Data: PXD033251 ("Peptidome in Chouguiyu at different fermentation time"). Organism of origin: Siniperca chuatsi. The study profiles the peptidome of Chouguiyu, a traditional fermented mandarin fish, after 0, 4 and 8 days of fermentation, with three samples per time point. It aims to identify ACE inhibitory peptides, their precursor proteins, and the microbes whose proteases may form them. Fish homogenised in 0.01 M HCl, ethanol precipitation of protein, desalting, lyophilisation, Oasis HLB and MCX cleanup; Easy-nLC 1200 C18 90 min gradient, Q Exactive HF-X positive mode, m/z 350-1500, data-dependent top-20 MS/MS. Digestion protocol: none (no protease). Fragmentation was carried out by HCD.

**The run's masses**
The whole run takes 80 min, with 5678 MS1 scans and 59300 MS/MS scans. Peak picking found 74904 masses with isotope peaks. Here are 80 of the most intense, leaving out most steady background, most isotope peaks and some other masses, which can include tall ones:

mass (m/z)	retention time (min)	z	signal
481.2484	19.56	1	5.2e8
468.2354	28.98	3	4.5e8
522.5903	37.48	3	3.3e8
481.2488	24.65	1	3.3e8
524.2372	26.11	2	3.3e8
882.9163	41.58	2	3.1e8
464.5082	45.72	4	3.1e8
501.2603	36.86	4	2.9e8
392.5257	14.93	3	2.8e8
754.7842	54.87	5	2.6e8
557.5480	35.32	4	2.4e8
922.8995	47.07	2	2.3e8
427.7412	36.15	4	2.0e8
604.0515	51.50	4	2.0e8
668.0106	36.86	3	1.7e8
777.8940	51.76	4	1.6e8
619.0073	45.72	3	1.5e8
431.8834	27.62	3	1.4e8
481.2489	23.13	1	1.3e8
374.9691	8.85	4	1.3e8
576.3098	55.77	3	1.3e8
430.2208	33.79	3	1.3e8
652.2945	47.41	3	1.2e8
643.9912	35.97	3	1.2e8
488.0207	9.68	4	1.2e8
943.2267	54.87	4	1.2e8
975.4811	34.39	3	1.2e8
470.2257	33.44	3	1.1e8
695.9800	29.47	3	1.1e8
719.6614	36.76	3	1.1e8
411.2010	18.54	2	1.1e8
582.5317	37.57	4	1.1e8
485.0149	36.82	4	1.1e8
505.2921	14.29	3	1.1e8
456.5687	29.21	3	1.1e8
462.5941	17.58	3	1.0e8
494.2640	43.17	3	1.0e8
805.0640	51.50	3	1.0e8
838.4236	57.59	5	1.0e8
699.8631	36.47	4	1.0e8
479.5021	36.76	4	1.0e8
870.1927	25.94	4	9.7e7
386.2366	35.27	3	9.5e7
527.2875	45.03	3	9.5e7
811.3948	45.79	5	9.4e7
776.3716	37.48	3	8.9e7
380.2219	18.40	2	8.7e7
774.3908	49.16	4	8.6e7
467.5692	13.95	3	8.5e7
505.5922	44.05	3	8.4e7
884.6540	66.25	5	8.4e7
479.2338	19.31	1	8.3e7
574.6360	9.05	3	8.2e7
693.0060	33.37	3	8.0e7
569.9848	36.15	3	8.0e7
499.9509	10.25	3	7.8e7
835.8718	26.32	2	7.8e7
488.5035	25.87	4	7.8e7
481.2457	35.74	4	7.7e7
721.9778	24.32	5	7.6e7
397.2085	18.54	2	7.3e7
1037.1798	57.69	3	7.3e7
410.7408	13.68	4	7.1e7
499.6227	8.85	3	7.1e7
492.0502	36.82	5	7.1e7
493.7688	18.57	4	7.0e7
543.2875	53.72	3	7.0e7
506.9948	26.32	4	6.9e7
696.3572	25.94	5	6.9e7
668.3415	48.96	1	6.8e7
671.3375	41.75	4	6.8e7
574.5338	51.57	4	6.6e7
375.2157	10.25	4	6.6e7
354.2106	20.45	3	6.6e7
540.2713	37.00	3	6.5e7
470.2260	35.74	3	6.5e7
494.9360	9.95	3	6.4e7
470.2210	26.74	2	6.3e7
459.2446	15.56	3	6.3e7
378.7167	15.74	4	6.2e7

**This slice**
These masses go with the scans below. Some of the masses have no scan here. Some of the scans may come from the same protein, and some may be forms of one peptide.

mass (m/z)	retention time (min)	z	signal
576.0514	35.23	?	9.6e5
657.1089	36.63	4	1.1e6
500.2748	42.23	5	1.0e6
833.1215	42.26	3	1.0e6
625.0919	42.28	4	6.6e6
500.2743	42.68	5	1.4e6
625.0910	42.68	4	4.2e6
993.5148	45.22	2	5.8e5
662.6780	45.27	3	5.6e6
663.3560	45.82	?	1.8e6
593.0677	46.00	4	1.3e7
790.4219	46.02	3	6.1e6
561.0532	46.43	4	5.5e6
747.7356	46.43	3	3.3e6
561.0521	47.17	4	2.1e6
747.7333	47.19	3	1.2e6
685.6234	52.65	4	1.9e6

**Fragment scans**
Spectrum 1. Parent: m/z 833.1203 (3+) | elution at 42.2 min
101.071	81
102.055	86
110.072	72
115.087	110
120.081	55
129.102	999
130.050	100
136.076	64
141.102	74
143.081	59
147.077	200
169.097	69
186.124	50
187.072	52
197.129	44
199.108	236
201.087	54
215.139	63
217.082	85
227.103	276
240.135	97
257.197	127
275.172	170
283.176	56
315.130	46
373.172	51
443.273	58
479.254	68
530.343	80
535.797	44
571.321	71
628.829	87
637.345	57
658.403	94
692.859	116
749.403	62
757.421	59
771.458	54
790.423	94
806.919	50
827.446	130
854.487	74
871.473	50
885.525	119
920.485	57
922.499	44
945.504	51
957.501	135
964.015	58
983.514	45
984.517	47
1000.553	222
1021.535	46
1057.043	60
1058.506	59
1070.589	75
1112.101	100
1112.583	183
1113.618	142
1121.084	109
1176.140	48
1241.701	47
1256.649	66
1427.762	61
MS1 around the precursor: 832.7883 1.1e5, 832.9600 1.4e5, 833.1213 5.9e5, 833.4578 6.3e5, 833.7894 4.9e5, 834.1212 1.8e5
Fragment assignments: 101.071 Imm-Q, 102.055 Imm-E, 129.102 b2^2, 130.050 y1-NH3, 147.077 y1, 187.072 internal AD, 201.087 internal AE, 257.197 b2, 275.172 y2, 315.130 internal QAD, 373.172 internal ADSV, 443.273 y7^2, 479.254 b9^2, 530.343 y4, 535.797 b10^2, 571.321 b5, 628.829 b12^2, 658.403 y5, 692.859 b13^2, 749.403 b14^2, 757.421 b7, 790.423 y21^3, 806.919 b15^2, 827.446 parent-NH3^3, 885.525 y7, 920.485 b17^2, 957.501 b9, 964.015 y17^2, 983.514 y8-NH3, 984.517 b18^2, 1000.553 y8, 1021.535 y18^2, 1057.043 y19^2, 1070.589 b10, 1112.101 b20^2, 1121.084 y20^2, 1176.140 b21^2, 1241.701 y10, 1256.649 b12, 1427.762 y12
Peptide call: KKQADSVAELGEQIDNLQRVKQ (secure, 99%)

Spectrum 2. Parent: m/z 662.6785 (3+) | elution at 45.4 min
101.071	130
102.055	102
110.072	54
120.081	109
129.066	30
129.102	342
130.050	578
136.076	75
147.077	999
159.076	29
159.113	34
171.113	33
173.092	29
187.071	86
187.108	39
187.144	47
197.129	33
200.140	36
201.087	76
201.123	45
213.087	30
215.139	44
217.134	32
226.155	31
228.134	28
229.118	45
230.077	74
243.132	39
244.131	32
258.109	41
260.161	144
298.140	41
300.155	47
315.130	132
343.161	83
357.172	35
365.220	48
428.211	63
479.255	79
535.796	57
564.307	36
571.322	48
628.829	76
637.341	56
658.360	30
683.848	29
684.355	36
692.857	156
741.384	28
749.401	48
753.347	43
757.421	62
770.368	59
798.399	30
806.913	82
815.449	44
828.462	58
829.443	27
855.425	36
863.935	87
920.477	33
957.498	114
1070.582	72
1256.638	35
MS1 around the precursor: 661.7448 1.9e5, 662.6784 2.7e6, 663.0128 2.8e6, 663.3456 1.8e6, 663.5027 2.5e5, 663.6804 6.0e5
Against scan 1, the neutral mass is about 511.33 Da lighter. Recurring here: scan 1's b10^2, b12, b12^2, b13^2, b14^2, b15^2, b17^2 and y1.
Fragment assignments: 101.071 Imm-Q, 102.055 Imm-E, 129.066 y1-H2O, 129.102 b2^2, 130.050 y1-NH3, 147.077 y1, 159.076 internal AD-CO, 159.113 internal SV-CO, 171.113 internal VA, 173.092 internal AE-CO, 187.071 internal AD, 187.108 internal SV, 200.140 internal NL-CO, 201.087 internal AE, 201.123 internal ID-CO, 228.134 internal NL, 229.118 internal ID, 230.077 internal DN, 243.132 y2-NH3, 258.109 internal EQ, 260.161 y2, 300.155 internal VAE, 315.130 internal QAD, 343.161 internal IDN, 428.211 internal LGEQ, 479.255 b9^2, 535.796 b10^2, 564.307 b11^2, 571.322 b5, 628.829 b12^2, 683.848 b13-H2O^2, 684.355 b13-H2O^2+i, 692.857 b13^2, 749.401 b14^2, 757.421 b7, 798.399 b15-NH3^2, 806.913 b15^2, 828.462 b8, 855.425 b16-NH3^2, 863.935 b16^2, 920.477 b17^2, 957.498 b9, 1070.582 b10, 1256.638 b12
Peptide call: KKQADSVAELGEQIDNLQ (secure, 99%)

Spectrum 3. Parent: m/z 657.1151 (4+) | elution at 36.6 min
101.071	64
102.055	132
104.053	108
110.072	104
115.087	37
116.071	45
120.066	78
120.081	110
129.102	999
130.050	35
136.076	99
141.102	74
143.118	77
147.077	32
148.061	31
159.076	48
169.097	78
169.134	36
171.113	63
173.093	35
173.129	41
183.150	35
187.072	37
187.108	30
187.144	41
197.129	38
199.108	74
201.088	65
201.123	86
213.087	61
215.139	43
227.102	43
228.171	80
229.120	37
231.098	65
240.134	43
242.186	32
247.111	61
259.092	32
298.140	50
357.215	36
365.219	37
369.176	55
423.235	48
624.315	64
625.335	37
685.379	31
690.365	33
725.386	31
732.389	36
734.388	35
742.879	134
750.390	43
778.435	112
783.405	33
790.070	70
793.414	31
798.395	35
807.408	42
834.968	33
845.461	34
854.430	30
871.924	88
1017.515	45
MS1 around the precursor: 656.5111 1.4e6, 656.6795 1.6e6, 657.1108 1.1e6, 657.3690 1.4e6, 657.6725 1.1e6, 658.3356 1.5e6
Fragment assignments: 101.071 Imm-Q, 102.055 Imm-E, 129.102 b2^2, 778.435 y13^2, 798.395 b15-NH3^2, 834.968 y14^2
Peptide call: KKQADSVAELGEQIDNLQRVKQK (uncertain, 60%)
Looks chimeric with: VKEEPAEAVGDWRKNIE, 3+, precursor 657.34. Ions: 148.061 y1, 228.171 b2, 357.215 b3, 845.461 y6, 854.430 b8, 1017.515 y8

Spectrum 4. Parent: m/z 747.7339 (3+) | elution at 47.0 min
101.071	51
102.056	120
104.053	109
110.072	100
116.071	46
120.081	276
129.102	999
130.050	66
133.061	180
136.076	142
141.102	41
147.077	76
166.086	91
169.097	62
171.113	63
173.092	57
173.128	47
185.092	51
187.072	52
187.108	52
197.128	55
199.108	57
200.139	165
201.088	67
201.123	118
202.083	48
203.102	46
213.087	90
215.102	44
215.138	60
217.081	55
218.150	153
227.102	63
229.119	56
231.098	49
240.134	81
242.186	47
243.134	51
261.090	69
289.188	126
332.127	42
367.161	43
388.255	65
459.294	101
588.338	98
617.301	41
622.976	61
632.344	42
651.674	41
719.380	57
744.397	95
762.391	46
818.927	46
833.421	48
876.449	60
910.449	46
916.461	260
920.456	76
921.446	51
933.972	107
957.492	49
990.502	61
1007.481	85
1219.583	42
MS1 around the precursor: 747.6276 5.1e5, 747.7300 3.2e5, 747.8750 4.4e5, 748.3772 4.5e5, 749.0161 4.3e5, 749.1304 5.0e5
Relative to scan 1, this peptide measures about 256.16 Da lighter. The peaks in common include that scan's b2^2 and b9. Moved by the same mass: scan 1's y8 to 744.397 (y6 here).
Fragment assignments: 101.071 Imm-Q, 102.056 Imm-E, 129.102 b2^2, 744.397 y6, 920.456 y17-NH3^2, 957.492 b9
Peptide call: KKQADSVAELGEQIDNLQRV (uncertain, 60%)

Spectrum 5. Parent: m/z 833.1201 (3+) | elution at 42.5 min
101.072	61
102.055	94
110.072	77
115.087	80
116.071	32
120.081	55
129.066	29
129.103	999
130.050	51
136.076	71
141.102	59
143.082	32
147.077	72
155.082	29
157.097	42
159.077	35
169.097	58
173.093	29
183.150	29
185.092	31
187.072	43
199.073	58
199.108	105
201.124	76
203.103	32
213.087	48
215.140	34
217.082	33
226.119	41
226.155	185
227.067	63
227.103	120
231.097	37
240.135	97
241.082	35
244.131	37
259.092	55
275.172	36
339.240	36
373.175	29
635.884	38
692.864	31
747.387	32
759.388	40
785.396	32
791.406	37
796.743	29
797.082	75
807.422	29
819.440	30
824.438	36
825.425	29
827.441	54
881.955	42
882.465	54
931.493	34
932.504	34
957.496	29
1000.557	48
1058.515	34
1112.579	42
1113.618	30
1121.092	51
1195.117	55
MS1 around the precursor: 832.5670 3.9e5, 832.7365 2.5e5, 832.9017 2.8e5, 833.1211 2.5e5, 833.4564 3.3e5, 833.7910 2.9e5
Same precursor as scan 1 and at about the same time. Recurring here: scan 1's b2^2, b9, b13^2, y1, y2, y8 and y20^2.
Fragment assignments: 101.072 Imm-Q, 102.055 Imm-E, 129.066 y1-H2O, 129.103 b2^2, 130.050 y1-NH3, 147.077 y1, 275.172 y2, 373.175 internal ADSV, 692.864 b13^2, 827.441 parent-NH3^3, 957.496 b9, 1000.557 y8, 1112.579 y20-NH3^2, 1113.618 y9, 1121.092 y20^2
Peptide call: KKQADSVAELGEQIDNLQRVKQ (probable, 90%)

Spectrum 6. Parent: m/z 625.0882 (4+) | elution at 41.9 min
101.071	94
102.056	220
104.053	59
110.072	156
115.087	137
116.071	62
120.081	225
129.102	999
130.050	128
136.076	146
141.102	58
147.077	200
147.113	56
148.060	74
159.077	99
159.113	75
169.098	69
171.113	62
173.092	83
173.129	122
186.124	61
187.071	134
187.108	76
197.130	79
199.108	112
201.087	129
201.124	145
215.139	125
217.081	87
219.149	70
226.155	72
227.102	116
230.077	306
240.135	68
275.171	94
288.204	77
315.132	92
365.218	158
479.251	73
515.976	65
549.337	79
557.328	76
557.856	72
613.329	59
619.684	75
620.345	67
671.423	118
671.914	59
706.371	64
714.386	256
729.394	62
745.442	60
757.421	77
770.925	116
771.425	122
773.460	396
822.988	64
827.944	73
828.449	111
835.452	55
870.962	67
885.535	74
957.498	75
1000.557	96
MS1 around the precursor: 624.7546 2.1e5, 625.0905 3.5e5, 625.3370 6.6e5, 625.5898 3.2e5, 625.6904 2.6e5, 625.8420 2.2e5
Same neutral mass as scan 5, at another charge. The peaks in common include that scan's b2^2, b9, y1, y2 and y8.
Fragment assignments: 101.071 Imm-Q, 102.056 Imm-E, 129.102 b2^2, 130.050 y1-NH3, 147.077 y1, 275.171 y2, 315.132 internal QAD, 479.251 b9^2, 557.328 y9^2, 714.386 y12^2, 757.421 b7, 770.925 y13^2, 771.425 y13^2+i, 828.449 b8, 835.452 y14^2, 870.962 y15^2, 885.535 y7, 957.498 b9, 1000.557 y8
Peptide call: KKQADSVAELGEQIDNLQRVKQ (probable, 90%)

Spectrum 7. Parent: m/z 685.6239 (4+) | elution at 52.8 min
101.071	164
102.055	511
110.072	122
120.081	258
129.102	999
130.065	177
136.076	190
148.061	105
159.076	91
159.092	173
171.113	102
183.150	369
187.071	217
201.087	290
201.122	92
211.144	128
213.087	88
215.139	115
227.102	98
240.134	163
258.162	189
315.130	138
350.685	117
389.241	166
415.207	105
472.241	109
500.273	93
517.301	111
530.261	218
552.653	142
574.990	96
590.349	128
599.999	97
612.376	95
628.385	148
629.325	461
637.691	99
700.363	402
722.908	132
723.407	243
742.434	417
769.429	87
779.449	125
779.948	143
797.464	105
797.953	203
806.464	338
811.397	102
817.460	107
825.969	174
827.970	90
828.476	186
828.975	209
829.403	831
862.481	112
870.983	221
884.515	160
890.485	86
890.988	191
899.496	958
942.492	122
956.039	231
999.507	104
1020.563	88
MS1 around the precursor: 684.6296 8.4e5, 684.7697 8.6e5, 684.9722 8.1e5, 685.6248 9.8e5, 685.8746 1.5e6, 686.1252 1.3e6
Fragment assignments: 101.071 Imm-Q, 102.055 Imm-E, 120.081 b2-H2O^2, 148.061 y1, 159.076 internal AD-CO, 171.113 internal VA, 187.071 internal AD, 201.087 internal AE, 240.134 b2-NH3, 315.130 internal QAD, 350.685 b7^2, 389.241 y3, 415.207 b8^2, 500.273 y4-NH3, 517.301 y4, 530.261 b5, 599.999 y15^3, 628.385 y10^2, 629.325 b6, 637.691 y16^3, 700.363 b7, 742.434 y12^2, 797.464 y13-H2O^2, 797.953 y13-NH3^2, 806.464 y13^2, 811.397 b8-H2O, 829.403 b8, 862.481 y14-NH3^2, 870.983 y14^2, 890.485 y15-H2O^2, 890.988 y15-NH3^2, 899.496 y15^2, 942.492 b9, 956.039 y16^2, 999.507 b10, 1020.563 y17^2
Peptide call: KQADSVAELGEQIDNLQRVKQKLE (secure, 99%)

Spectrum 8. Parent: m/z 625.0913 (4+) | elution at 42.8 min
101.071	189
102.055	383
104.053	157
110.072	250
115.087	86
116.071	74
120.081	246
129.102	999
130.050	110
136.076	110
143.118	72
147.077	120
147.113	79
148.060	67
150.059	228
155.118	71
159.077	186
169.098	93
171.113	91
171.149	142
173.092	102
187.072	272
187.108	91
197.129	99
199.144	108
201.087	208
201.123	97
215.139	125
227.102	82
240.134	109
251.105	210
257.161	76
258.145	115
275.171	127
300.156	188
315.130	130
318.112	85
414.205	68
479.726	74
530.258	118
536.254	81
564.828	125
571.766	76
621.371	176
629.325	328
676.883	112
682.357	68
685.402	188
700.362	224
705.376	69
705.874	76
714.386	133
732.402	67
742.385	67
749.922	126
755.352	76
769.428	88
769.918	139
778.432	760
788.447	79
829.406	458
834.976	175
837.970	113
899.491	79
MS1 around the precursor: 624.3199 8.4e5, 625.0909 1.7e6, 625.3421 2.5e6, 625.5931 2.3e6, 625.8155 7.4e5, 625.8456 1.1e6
Compared with scan 7, this peptide measures about 242.13 Da lighter. Recurring here: scan 7's b5, b6, b7 and b8. Moved by the same mass, divided by the ion's charge: scan 7's y3 to 147.113 (y1 here), y4 to 275.171 (y2 here), y12^2 to 621.371 (y10^2 here), y13^2 to 685.402 (y11^2 here), y14^2 to 749.922 (y12^2 here).
Fragment assignments: 101.071 Imm-Q, 102.055 Imm-E, 120.081 b2-H2O^2, 129.102 y1-H2O, 147.113 y1, 240.134 b2-NH3, 257.161 b2, 258.145 y2-NH3, 275.171 y2, 300.156 internal VAE, 315.130 internal QAD, 530.258 b5, 564.828 y9^2, 621.371 y10^2, 629.325 b6, 676.883 y11-NH3^2, 682.357 b7-H2O, 685.402 y11^2, 700.362 b7, 749.922 y12^2, 769.428 y13-H2O^2, 769.918 y13-NH3^2, 778.432 y13^2, 829.406 b8, 834.976 y14^2, 899.491 y15^2
Peptide call: KQADSVAELGEQIDNLQRVKQK (secure, 99%)

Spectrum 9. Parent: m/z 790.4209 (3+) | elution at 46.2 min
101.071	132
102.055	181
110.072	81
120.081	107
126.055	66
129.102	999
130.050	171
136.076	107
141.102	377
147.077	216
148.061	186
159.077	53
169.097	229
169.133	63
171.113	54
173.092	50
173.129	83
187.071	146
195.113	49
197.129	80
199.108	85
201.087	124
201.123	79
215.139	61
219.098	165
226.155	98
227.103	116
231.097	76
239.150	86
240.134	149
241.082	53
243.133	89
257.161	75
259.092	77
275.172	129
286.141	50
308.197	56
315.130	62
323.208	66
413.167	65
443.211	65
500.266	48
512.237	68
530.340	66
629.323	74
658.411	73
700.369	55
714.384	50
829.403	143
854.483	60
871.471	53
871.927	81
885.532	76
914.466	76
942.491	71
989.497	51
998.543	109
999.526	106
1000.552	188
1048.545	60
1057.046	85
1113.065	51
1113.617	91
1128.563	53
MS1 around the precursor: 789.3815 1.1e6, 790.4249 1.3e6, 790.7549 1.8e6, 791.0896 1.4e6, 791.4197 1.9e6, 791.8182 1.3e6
Compared with scan 6, the neutral mass is about 128.08 Da lighter. Recurring here: scan 6's y1, y2, y7, y8 and y12^2. Shifted by that mass: that scan's b7 to 629.323 (b6 here), b8 to 700.369 (b7 here), b9 to 829.403 (b8 here).
Fragment assignments: 101.071 Imm-Q, 102.055 Imm-E, 120.081 b2-H2O^2, 130.050 y1-NH3, 147.077 y1, 239.150 b2-H2O, 240.134 b2-NH3, 257.161 b2, 275.172 y2, 315.130 internal QAD, 500.266 b10^2, 512.237 b5-H2O, 530.340 y4, 629.323 b6, 658.411 y5, 700.369 b7, 714.384 y12^2, 829.403 b8, 885.532 y7, 942.491 b9, 989.497 b18-H2O^2, 999.526 b10, 1000.552 y8, 1048.545 y19-NH3^2, 1057.046 y19^2, 1128.563 b11
Peptide call: KQADSVAELGEQIDNLQRVKQ (secure, 99%)

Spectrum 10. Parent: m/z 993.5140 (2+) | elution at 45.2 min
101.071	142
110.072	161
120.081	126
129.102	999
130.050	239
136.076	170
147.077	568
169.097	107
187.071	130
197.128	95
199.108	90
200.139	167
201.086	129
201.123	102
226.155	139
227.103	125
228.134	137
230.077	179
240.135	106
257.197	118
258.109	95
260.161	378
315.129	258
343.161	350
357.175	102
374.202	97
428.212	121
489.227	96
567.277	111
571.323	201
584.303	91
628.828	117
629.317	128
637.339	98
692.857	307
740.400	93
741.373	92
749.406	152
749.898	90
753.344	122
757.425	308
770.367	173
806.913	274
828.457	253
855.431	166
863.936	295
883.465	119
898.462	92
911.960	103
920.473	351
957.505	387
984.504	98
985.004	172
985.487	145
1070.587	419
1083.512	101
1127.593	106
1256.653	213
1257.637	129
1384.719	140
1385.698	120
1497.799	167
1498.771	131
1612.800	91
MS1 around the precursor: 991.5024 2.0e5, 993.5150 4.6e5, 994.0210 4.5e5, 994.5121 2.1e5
The same neutral mass as scan 2, at another charge and at about the same time. The peaks in common include scan 2's b12^2, b13^2, b14^2, b15^2, b16^2, b17^2, y1 and y2.
Fragment assignments: 101.071 Imm-Q, 130.050 y1-NH3, 147.077 y1, 187.071 internal AD, 200.139 internal NL-CO, 201.086 internal AE, 228.134 internal NL, 230.077 internal DN, 257.197 b2, 258.109 internal EQ, 260.161 y2, 315.129 internal QAD, 343.161 internal IDN, 357.175 y3-NH3, 374.202 y3, 428.212 internal LGEQ, 489.227 y4, 571.323 b5, 584.303 y5-H2O, 628.828 b12^2, 692.857 b13^2, 740.400 b7-NH3, 749.406 b14^2, 757.425 b7, 806.913 b15^2, 828.457 b8, 855.431 b16-NH3^2, 863.936 b16^2, 911.960 b17-NH3^2, 920.473 b17^2, 957.505 b9, 984.504 parent-H2O^2, 985.004 parent-NH3^2, 1070.587 b10, 1127.593 b11, 1256.653 b12, 1384.719 b13, 1497.799 b14, 1612.800 b15
Peptide call: KKQADSVAELGEQIDNLQ (secure, 99%)

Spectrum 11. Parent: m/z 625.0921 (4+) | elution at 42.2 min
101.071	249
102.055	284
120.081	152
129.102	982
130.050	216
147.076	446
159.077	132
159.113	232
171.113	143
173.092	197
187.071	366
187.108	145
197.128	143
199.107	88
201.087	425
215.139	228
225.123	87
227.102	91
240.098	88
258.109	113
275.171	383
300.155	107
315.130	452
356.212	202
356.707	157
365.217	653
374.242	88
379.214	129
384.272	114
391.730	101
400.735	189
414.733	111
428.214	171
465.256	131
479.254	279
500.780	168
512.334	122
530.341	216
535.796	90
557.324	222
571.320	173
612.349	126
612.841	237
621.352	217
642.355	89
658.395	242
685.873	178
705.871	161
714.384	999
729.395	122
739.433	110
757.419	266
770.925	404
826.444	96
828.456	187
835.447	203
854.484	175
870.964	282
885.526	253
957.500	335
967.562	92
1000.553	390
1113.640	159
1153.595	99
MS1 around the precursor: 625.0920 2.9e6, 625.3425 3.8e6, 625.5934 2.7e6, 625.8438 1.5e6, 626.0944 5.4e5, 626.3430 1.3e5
Same neutral mass as scan 1, in a different charge state and at about the same time. Shared peaks include that scan's b9^2, b10^2, y1, y2, y4, y5, y7 and y8.
Fragment assignments: 101.071 Imm-Q, 102.055 Imm-E, 129.102 b2^2, 130.050 y1-NH3, 147.076 y1, 159.077 internal AD-CO, 159.113 internal SV-CO, 171.113 internal VA, 173.092 internal AE-CO, 187.071 internal AD, 187.108 internal SV, 201.087 internal AE, 240.098 internal EQ-H2O, 258.109 internal EQ, 275.171 y2, 300.155 internal VAE, 315.130 internal QAD, 374.242 y3, 379.214 b7^2, 384.272 internal RVK, 414.733 b8^2, 428.214 internal LGEQ, 479.254 b9^2, 500.780 y8^2, 512.334 y4-H2O, 530.341 y4, 535.796 b10^2, 557.324 y9^2, 571.320 b5, 612.349 y10-H2O^2, 612.841 y10-NH3^2, 621.352 y10^2, 658.395 y5, 685.873 y11^2, 705.871 y12-NH3^2, 714.384 y12^2, 757.419 b7, 770.925 y13^2, 826.444 y14-H2O^2, 828.456 b8, 835.447 y14^2, 870.964 y15^2, 885.526 y7, 957.500 b9, 1000.553 y8, 1113.640 y9
Peptide call: KKQADSVAELGEQIDNLQRVKQ (secure, 99%)

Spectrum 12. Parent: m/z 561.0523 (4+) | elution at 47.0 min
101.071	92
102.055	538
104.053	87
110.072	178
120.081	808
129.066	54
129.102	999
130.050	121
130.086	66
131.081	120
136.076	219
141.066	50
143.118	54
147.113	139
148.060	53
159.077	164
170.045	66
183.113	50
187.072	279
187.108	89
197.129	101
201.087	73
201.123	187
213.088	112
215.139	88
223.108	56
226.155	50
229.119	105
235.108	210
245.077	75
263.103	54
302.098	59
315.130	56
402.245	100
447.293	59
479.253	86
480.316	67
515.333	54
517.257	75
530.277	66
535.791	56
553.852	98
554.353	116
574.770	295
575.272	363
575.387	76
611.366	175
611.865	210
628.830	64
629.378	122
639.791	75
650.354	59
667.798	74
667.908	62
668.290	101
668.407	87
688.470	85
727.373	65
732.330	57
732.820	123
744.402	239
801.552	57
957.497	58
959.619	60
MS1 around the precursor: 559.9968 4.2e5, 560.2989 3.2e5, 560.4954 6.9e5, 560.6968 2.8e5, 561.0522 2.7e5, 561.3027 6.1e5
Compared with scan 2, the neutral mass is about 255.17 Da heavier. The peaks in common include that scan's b2^2, b9, b9^2, b10^2 and b12^2. Shifted by that mass: that scan's y1 to 402.245 (y3 here), y2 to 515.333 (y4 here).
Fragment assignments: 101.071 Imm-Q, 102.055 Imm-E, 129.102 b2^2, 315.130 internal QAD, 402.245 y3, 479.253 b9^2, 515.333 y4, 535.791 b10^2, 628.830 b12^2, 629.378 y5, 727.373 y6-NH3, 744.402 y6, 957.497 b9
Peptide call: KKQADSVAELGEQIDNLQRV (probable, 90%)

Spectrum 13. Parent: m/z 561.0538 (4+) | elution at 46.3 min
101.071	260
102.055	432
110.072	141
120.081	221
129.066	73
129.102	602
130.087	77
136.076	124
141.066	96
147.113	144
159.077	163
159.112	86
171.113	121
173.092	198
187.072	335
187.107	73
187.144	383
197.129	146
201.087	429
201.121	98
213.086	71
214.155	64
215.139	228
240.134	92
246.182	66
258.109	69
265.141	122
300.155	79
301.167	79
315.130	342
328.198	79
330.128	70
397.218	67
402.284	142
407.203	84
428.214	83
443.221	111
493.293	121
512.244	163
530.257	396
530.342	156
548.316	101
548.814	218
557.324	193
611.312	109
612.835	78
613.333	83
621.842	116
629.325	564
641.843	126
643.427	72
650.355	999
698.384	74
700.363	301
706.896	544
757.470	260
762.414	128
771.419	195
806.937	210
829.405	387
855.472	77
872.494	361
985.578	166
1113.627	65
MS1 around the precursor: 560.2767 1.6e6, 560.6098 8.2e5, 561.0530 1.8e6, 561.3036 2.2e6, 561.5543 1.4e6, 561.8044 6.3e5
Compared with scan 9, this peptide measures about 128.05 Da lighter. The peaks in common include scan 9's b6, b7 and b8. Shifted by that mass, divided by the ion's charge: that scan's y2 to 147.113 (y1 here), y4 to 402.284 (y3 here), y7 to 757.470 (y6 here), y8 to 872.494 (y7 here), y12^2 to 650.355 (y11^2 here).
Fragment assignments: 101.071 Imm-Q, 102.055 Imm-E, 120.081 b2-H2O^2, 129.102 y1-H2O, 130.087 y1-NH3, 147.113 y1, 159.077 internal AD-CO, 159.112 internal SV-CO, 171.113 internal VA, 173.092 internal AE-CO, 187.072 internal AD, 187.107 internal SV, 201.087 internal AE, 240.134 b2-NH3, 246.182 y2, 258.109 internal EQ, 300.155 internal VAE, 315.130 internal QAD, 328.198 b3, 402.284 y3, 428.214 internal LGEQ, 443.221 b4, 493.293 y8^2, 512.244 b5-H2O, 530.257 b5, 530.342 y4, 548.316 y9-H2O^2, 548.814 y9-NH3^2, 557.324 y9^2, 611.312 b6-H2O, 612.835 y10-H2O^2, 613.333 y10-NH3^2, 621.842 y10^2, 629.325 b6, 641.843 y11-NH3^2, 643.427 y5, 650.355 y11^2, 698.384 y12-NH3^2, 700.363 b7, 706.896 y12^2, 757.470 y6, 762.414 y13-H2O^2, 771.419 y13^2, 806.937 y14^2, 829.405 b8, 855.472 y7-NH3, 872.494 y7, 985.578 y8
Peptide call: KQADSVAELGEQIDNLQRVK (secure, 99%)

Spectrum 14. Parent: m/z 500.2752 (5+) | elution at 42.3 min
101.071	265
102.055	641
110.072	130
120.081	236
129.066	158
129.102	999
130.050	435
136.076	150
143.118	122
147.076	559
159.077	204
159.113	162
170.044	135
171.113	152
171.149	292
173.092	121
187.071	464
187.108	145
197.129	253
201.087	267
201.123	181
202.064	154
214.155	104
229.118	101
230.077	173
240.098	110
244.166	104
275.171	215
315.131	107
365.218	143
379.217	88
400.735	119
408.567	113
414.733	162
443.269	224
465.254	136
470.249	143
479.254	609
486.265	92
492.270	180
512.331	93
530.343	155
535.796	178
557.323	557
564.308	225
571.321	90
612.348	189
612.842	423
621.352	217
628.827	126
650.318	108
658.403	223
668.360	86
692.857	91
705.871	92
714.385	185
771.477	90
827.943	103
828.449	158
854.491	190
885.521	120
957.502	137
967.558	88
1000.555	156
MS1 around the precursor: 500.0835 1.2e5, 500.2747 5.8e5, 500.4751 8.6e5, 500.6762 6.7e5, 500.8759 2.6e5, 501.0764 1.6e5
Same neutral mass as scan 11, at another charge and at about the same time. Recurring here: that scan's y2, y4, y5, y7, y8, y9^2, y10^2 and y12^2.
Fragment assignments: 101.071 Imm-Q, 102.055 Imm-E, 129.066 y1-H2O, 129.102 b2^2, 130.050 y1-NH3, 143.118 internal VA-CO, 147.076 y1, 159.077 internal AD-CO, 159.113 internal SV-CO, 171.113 internal VA, 173.092 internal AE-CO, 187.071 internal AD, 187.108 internal SV, 201.087 internal AE, 201.123 internal ID-CO, 229.118 internal ID, 230.077 internal DN, 275.171 y2, 315.131 internal QAD, 379.217 b7^2, 414.733 b8^2, 443.269 y7^2, 470.249 b9-H2O^2, 479.254 b9^2, 492.270 y8-NH3^2, 512.331 y4-H2O, 530.343 y4, 535.796 b10^2, 557.323 y9^2, 564.308 b11^2, 571.321 b5, 612.348 y10-H2O^2, 612.842 y10-NH3^2, 621.352 y10^2, 628.827 b12^2, 658.403 y5, 692.857 b13^2, 705.871 y12-NH3^2, 714.385 y12^2, 771.477 y6, 885.521 y7, 957.502 b9, 1000.555 y8
Peptide call: KKQADSVAELGEQIDNLQRVKQ (secure, 99%)

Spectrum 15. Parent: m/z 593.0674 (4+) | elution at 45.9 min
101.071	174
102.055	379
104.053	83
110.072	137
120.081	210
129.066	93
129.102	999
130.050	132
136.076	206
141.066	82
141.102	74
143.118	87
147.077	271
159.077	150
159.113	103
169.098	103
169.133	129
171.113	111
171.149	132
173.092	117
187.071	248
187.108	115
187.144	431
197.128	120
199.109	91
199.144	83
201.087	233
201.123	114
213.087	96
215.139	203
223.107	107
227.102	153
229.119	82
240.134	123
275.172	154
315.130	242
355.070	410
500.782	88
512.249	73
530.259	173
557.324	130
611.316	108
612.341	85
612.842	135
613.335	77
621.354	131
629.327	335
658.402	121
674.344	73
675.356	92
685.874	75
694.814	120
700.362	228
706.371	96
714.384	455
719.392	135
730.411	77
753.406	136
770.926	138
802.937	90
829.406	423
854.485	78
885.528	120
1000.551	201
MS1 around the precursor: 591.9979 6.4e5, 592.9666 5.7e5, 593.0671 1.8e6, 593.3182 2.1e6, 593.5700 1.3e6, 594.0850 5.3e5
The same neutral mass as scan 9, in a different charge state and at about the same time. Recurring here: scan 9's b7, b8, y1, y2, y5, y7, y8 and y12^2.
Fragment assignments: 101.071 Imm-Q, 102.055 Imm-E, 120.081 b2-H2O^2, 129.066 y1-H2O, 130.050 y1-NH3, 147.077 y1, 240.134 b2-NH3, 275.172 y2, 315.130 internal QAD, 500.782 y8^2, 512.249 b5-H2O, 530.259 b5, 557.324 y9^2, 611.316 b6-H2O, 612.341 y10-H2O^2, 612.842 y10-NH3^2, 621.354 y10^2, 629.327 b6, 658.402 y5, 685.874 y11^2, 700.362 b7, 714.384 y12^2, 770.926 y13^2, 829.406 b8, 885.528 y7, 1000.551 y8
Peptide call: KQADSVAELGEQIDNLQRVKQ (secure, 99%)

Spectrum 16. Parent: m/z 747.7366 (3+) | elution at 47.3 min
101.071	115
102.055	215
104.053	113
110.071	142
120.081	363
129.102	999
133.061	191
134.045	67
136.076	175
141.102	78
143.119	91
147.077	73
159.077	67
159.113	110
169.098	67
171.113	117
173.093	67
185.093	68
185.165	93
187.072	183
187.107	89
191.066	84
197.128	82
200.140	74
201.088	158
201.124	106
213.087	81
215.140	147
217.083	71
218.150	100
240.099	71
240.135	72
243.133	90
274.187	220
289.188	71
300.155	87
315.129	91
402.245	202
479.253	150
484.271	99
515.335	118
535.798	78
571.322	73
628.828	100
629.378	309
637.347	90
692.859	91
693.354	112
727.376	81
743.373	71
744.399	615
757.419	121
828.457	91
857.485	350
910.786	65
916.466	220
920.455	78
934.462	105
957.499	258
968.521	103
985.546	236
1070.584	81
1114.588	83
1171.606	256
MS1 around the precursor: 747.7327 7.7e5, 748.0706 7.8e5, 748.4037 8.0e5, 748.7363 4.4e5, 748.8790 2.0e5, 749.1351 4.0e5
The same neutral mass as scan 12, at another charge and at about the same time. The peaks in common include scan 12's b9, b9^2, b10^2, b12^2, y3, y4, y5 and y6.
Fragment assignments: 101.071 Imm-Q, 102.055 Imm-E, 129.102 b2^2, 143.119 internal VA-CO, 159.077 internal AD-CO, 159.113 internal SV-CO, 169.098 internal SV-H2O, 171.113 internal VA, 173.093 internal AE-CO, 187.072 internal AD, 187.107 internal SV, 201.088 internal AE, 215.140 internal EL-CO, 243.133 internal EL, 274.187 y2, 300.155 internal VAE, 315.129 internal QAD, 402.245 y3, 479.253 b9^2, 484.271 y8-H2O^2, 515.335 y4, 535.798 b10^2, 571.322 b5, 628.828 b12^2, 629.378 y5, 692.859 b13^2, 727.376 y6-NH3, 744.399 y6, 757.419 b7, 828.457 b8, 857.485 y7, 920.455 y17-NH3^2, 957.499 b9, 968.521 y8-NH3, 985.546 y8, 1070.584 b10, 1114.588 y9, 1171.606 y10
Peptide call: KKQADSVAELGEQIDNLQRV (secure, 99%)

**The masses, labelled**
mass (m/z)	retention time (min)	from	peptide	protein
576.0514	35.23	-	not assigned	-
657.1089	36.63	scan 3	KKQADSVAELGEQIDNLQRVKQK (uncertain)	Fast skeletal muscle myosin heavy chain isoform 3 (G0YU50), if the peptide is right
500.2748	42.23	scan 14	KKQADSVAELGEQIDNLQRVKQ	Fast skeletal muscle myosin heavy chain isoform 3 (G0YU50)
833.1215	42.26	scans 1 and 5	KKQADSVAELGEQIDNLQRVKQ	Fast skeletal muscle myosin heavy chain isoform 3 (G0YU50)
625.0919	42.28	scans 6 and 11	KKQADSVAELGEQIDNLQRVKQ	Fast skeletal muscle myosin heavy chain isoform 3 (G0YU50)
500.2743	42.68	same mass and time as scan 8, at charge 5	KQADSVAELGEQIDNLQRVKQK	Fast skeletal muscle myosin heavy chain isoform 3 (G0YU50)
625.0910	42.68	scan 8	KQADSVAELGEQIDNLQRVKQK	Fast skeletal muscle myosin heavy chain isoform 3 (G0YU50)
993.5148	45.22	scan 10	KKQADSVAELGEQIDNLQ	Fast skeletal muscle myosin heavy chain isoform 3 (G0YU50)
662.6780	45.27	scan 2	KKQADSVAELGEQIDNLQ	Fast skeletal muscle myosin heavy chain isoform 3 (G0YU50)
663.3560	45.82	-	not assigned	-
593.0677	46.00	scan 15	KQADSVAELGEQIDNLQRVKQ	Fast skeletal muscle myosin heavy chain isoform 3 (G0YU50)
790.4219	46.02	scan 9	KQADSVAELGEQIDNLQRVKQ	Fast skeletal muscle myosin heavy chain isoform 3 (G0YU50)
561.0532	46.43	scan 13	KQADSVAELGEQIDNLQRVK	Fast skeletal muscle myosin heavy chain isoform 3 (G0YU50)
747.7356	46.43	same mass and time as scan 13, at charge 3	KQADSVAELGEQIDNLQRVK	Fast skeletal muscle myosin heavy chain isoform 3 (G0YU50)
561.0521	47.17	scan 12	KKQADSVAELGEQIDNLQRV	Fast skeletal muscle myosin heavy chain isoform 3 (G0YU50)
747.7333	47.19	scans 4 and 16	KKQADSVAELGEQIDNLQRV	Fast skeletal muscle myosin heavy chain isoform 3 (G0YU50)
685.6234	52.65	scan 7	KQADSVAELGEQIDNLQRVKQKLE	Fast skeletal muscle myosin heavy chain isoform 3 (G0YU50)

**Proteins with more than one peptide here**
- Scans 1, 2, 5, 6, 7, 8, 9, 10, 11, 12, 13, 14, 15 and 16: 7 peptides of Fast skeletal muscle myosin heavy chain isoform 3 (G0YU50, Siniperca chuatsi). These scans cover residues 1197-1221 of its 1937 residues. Scans 3 and 4 may belong here too.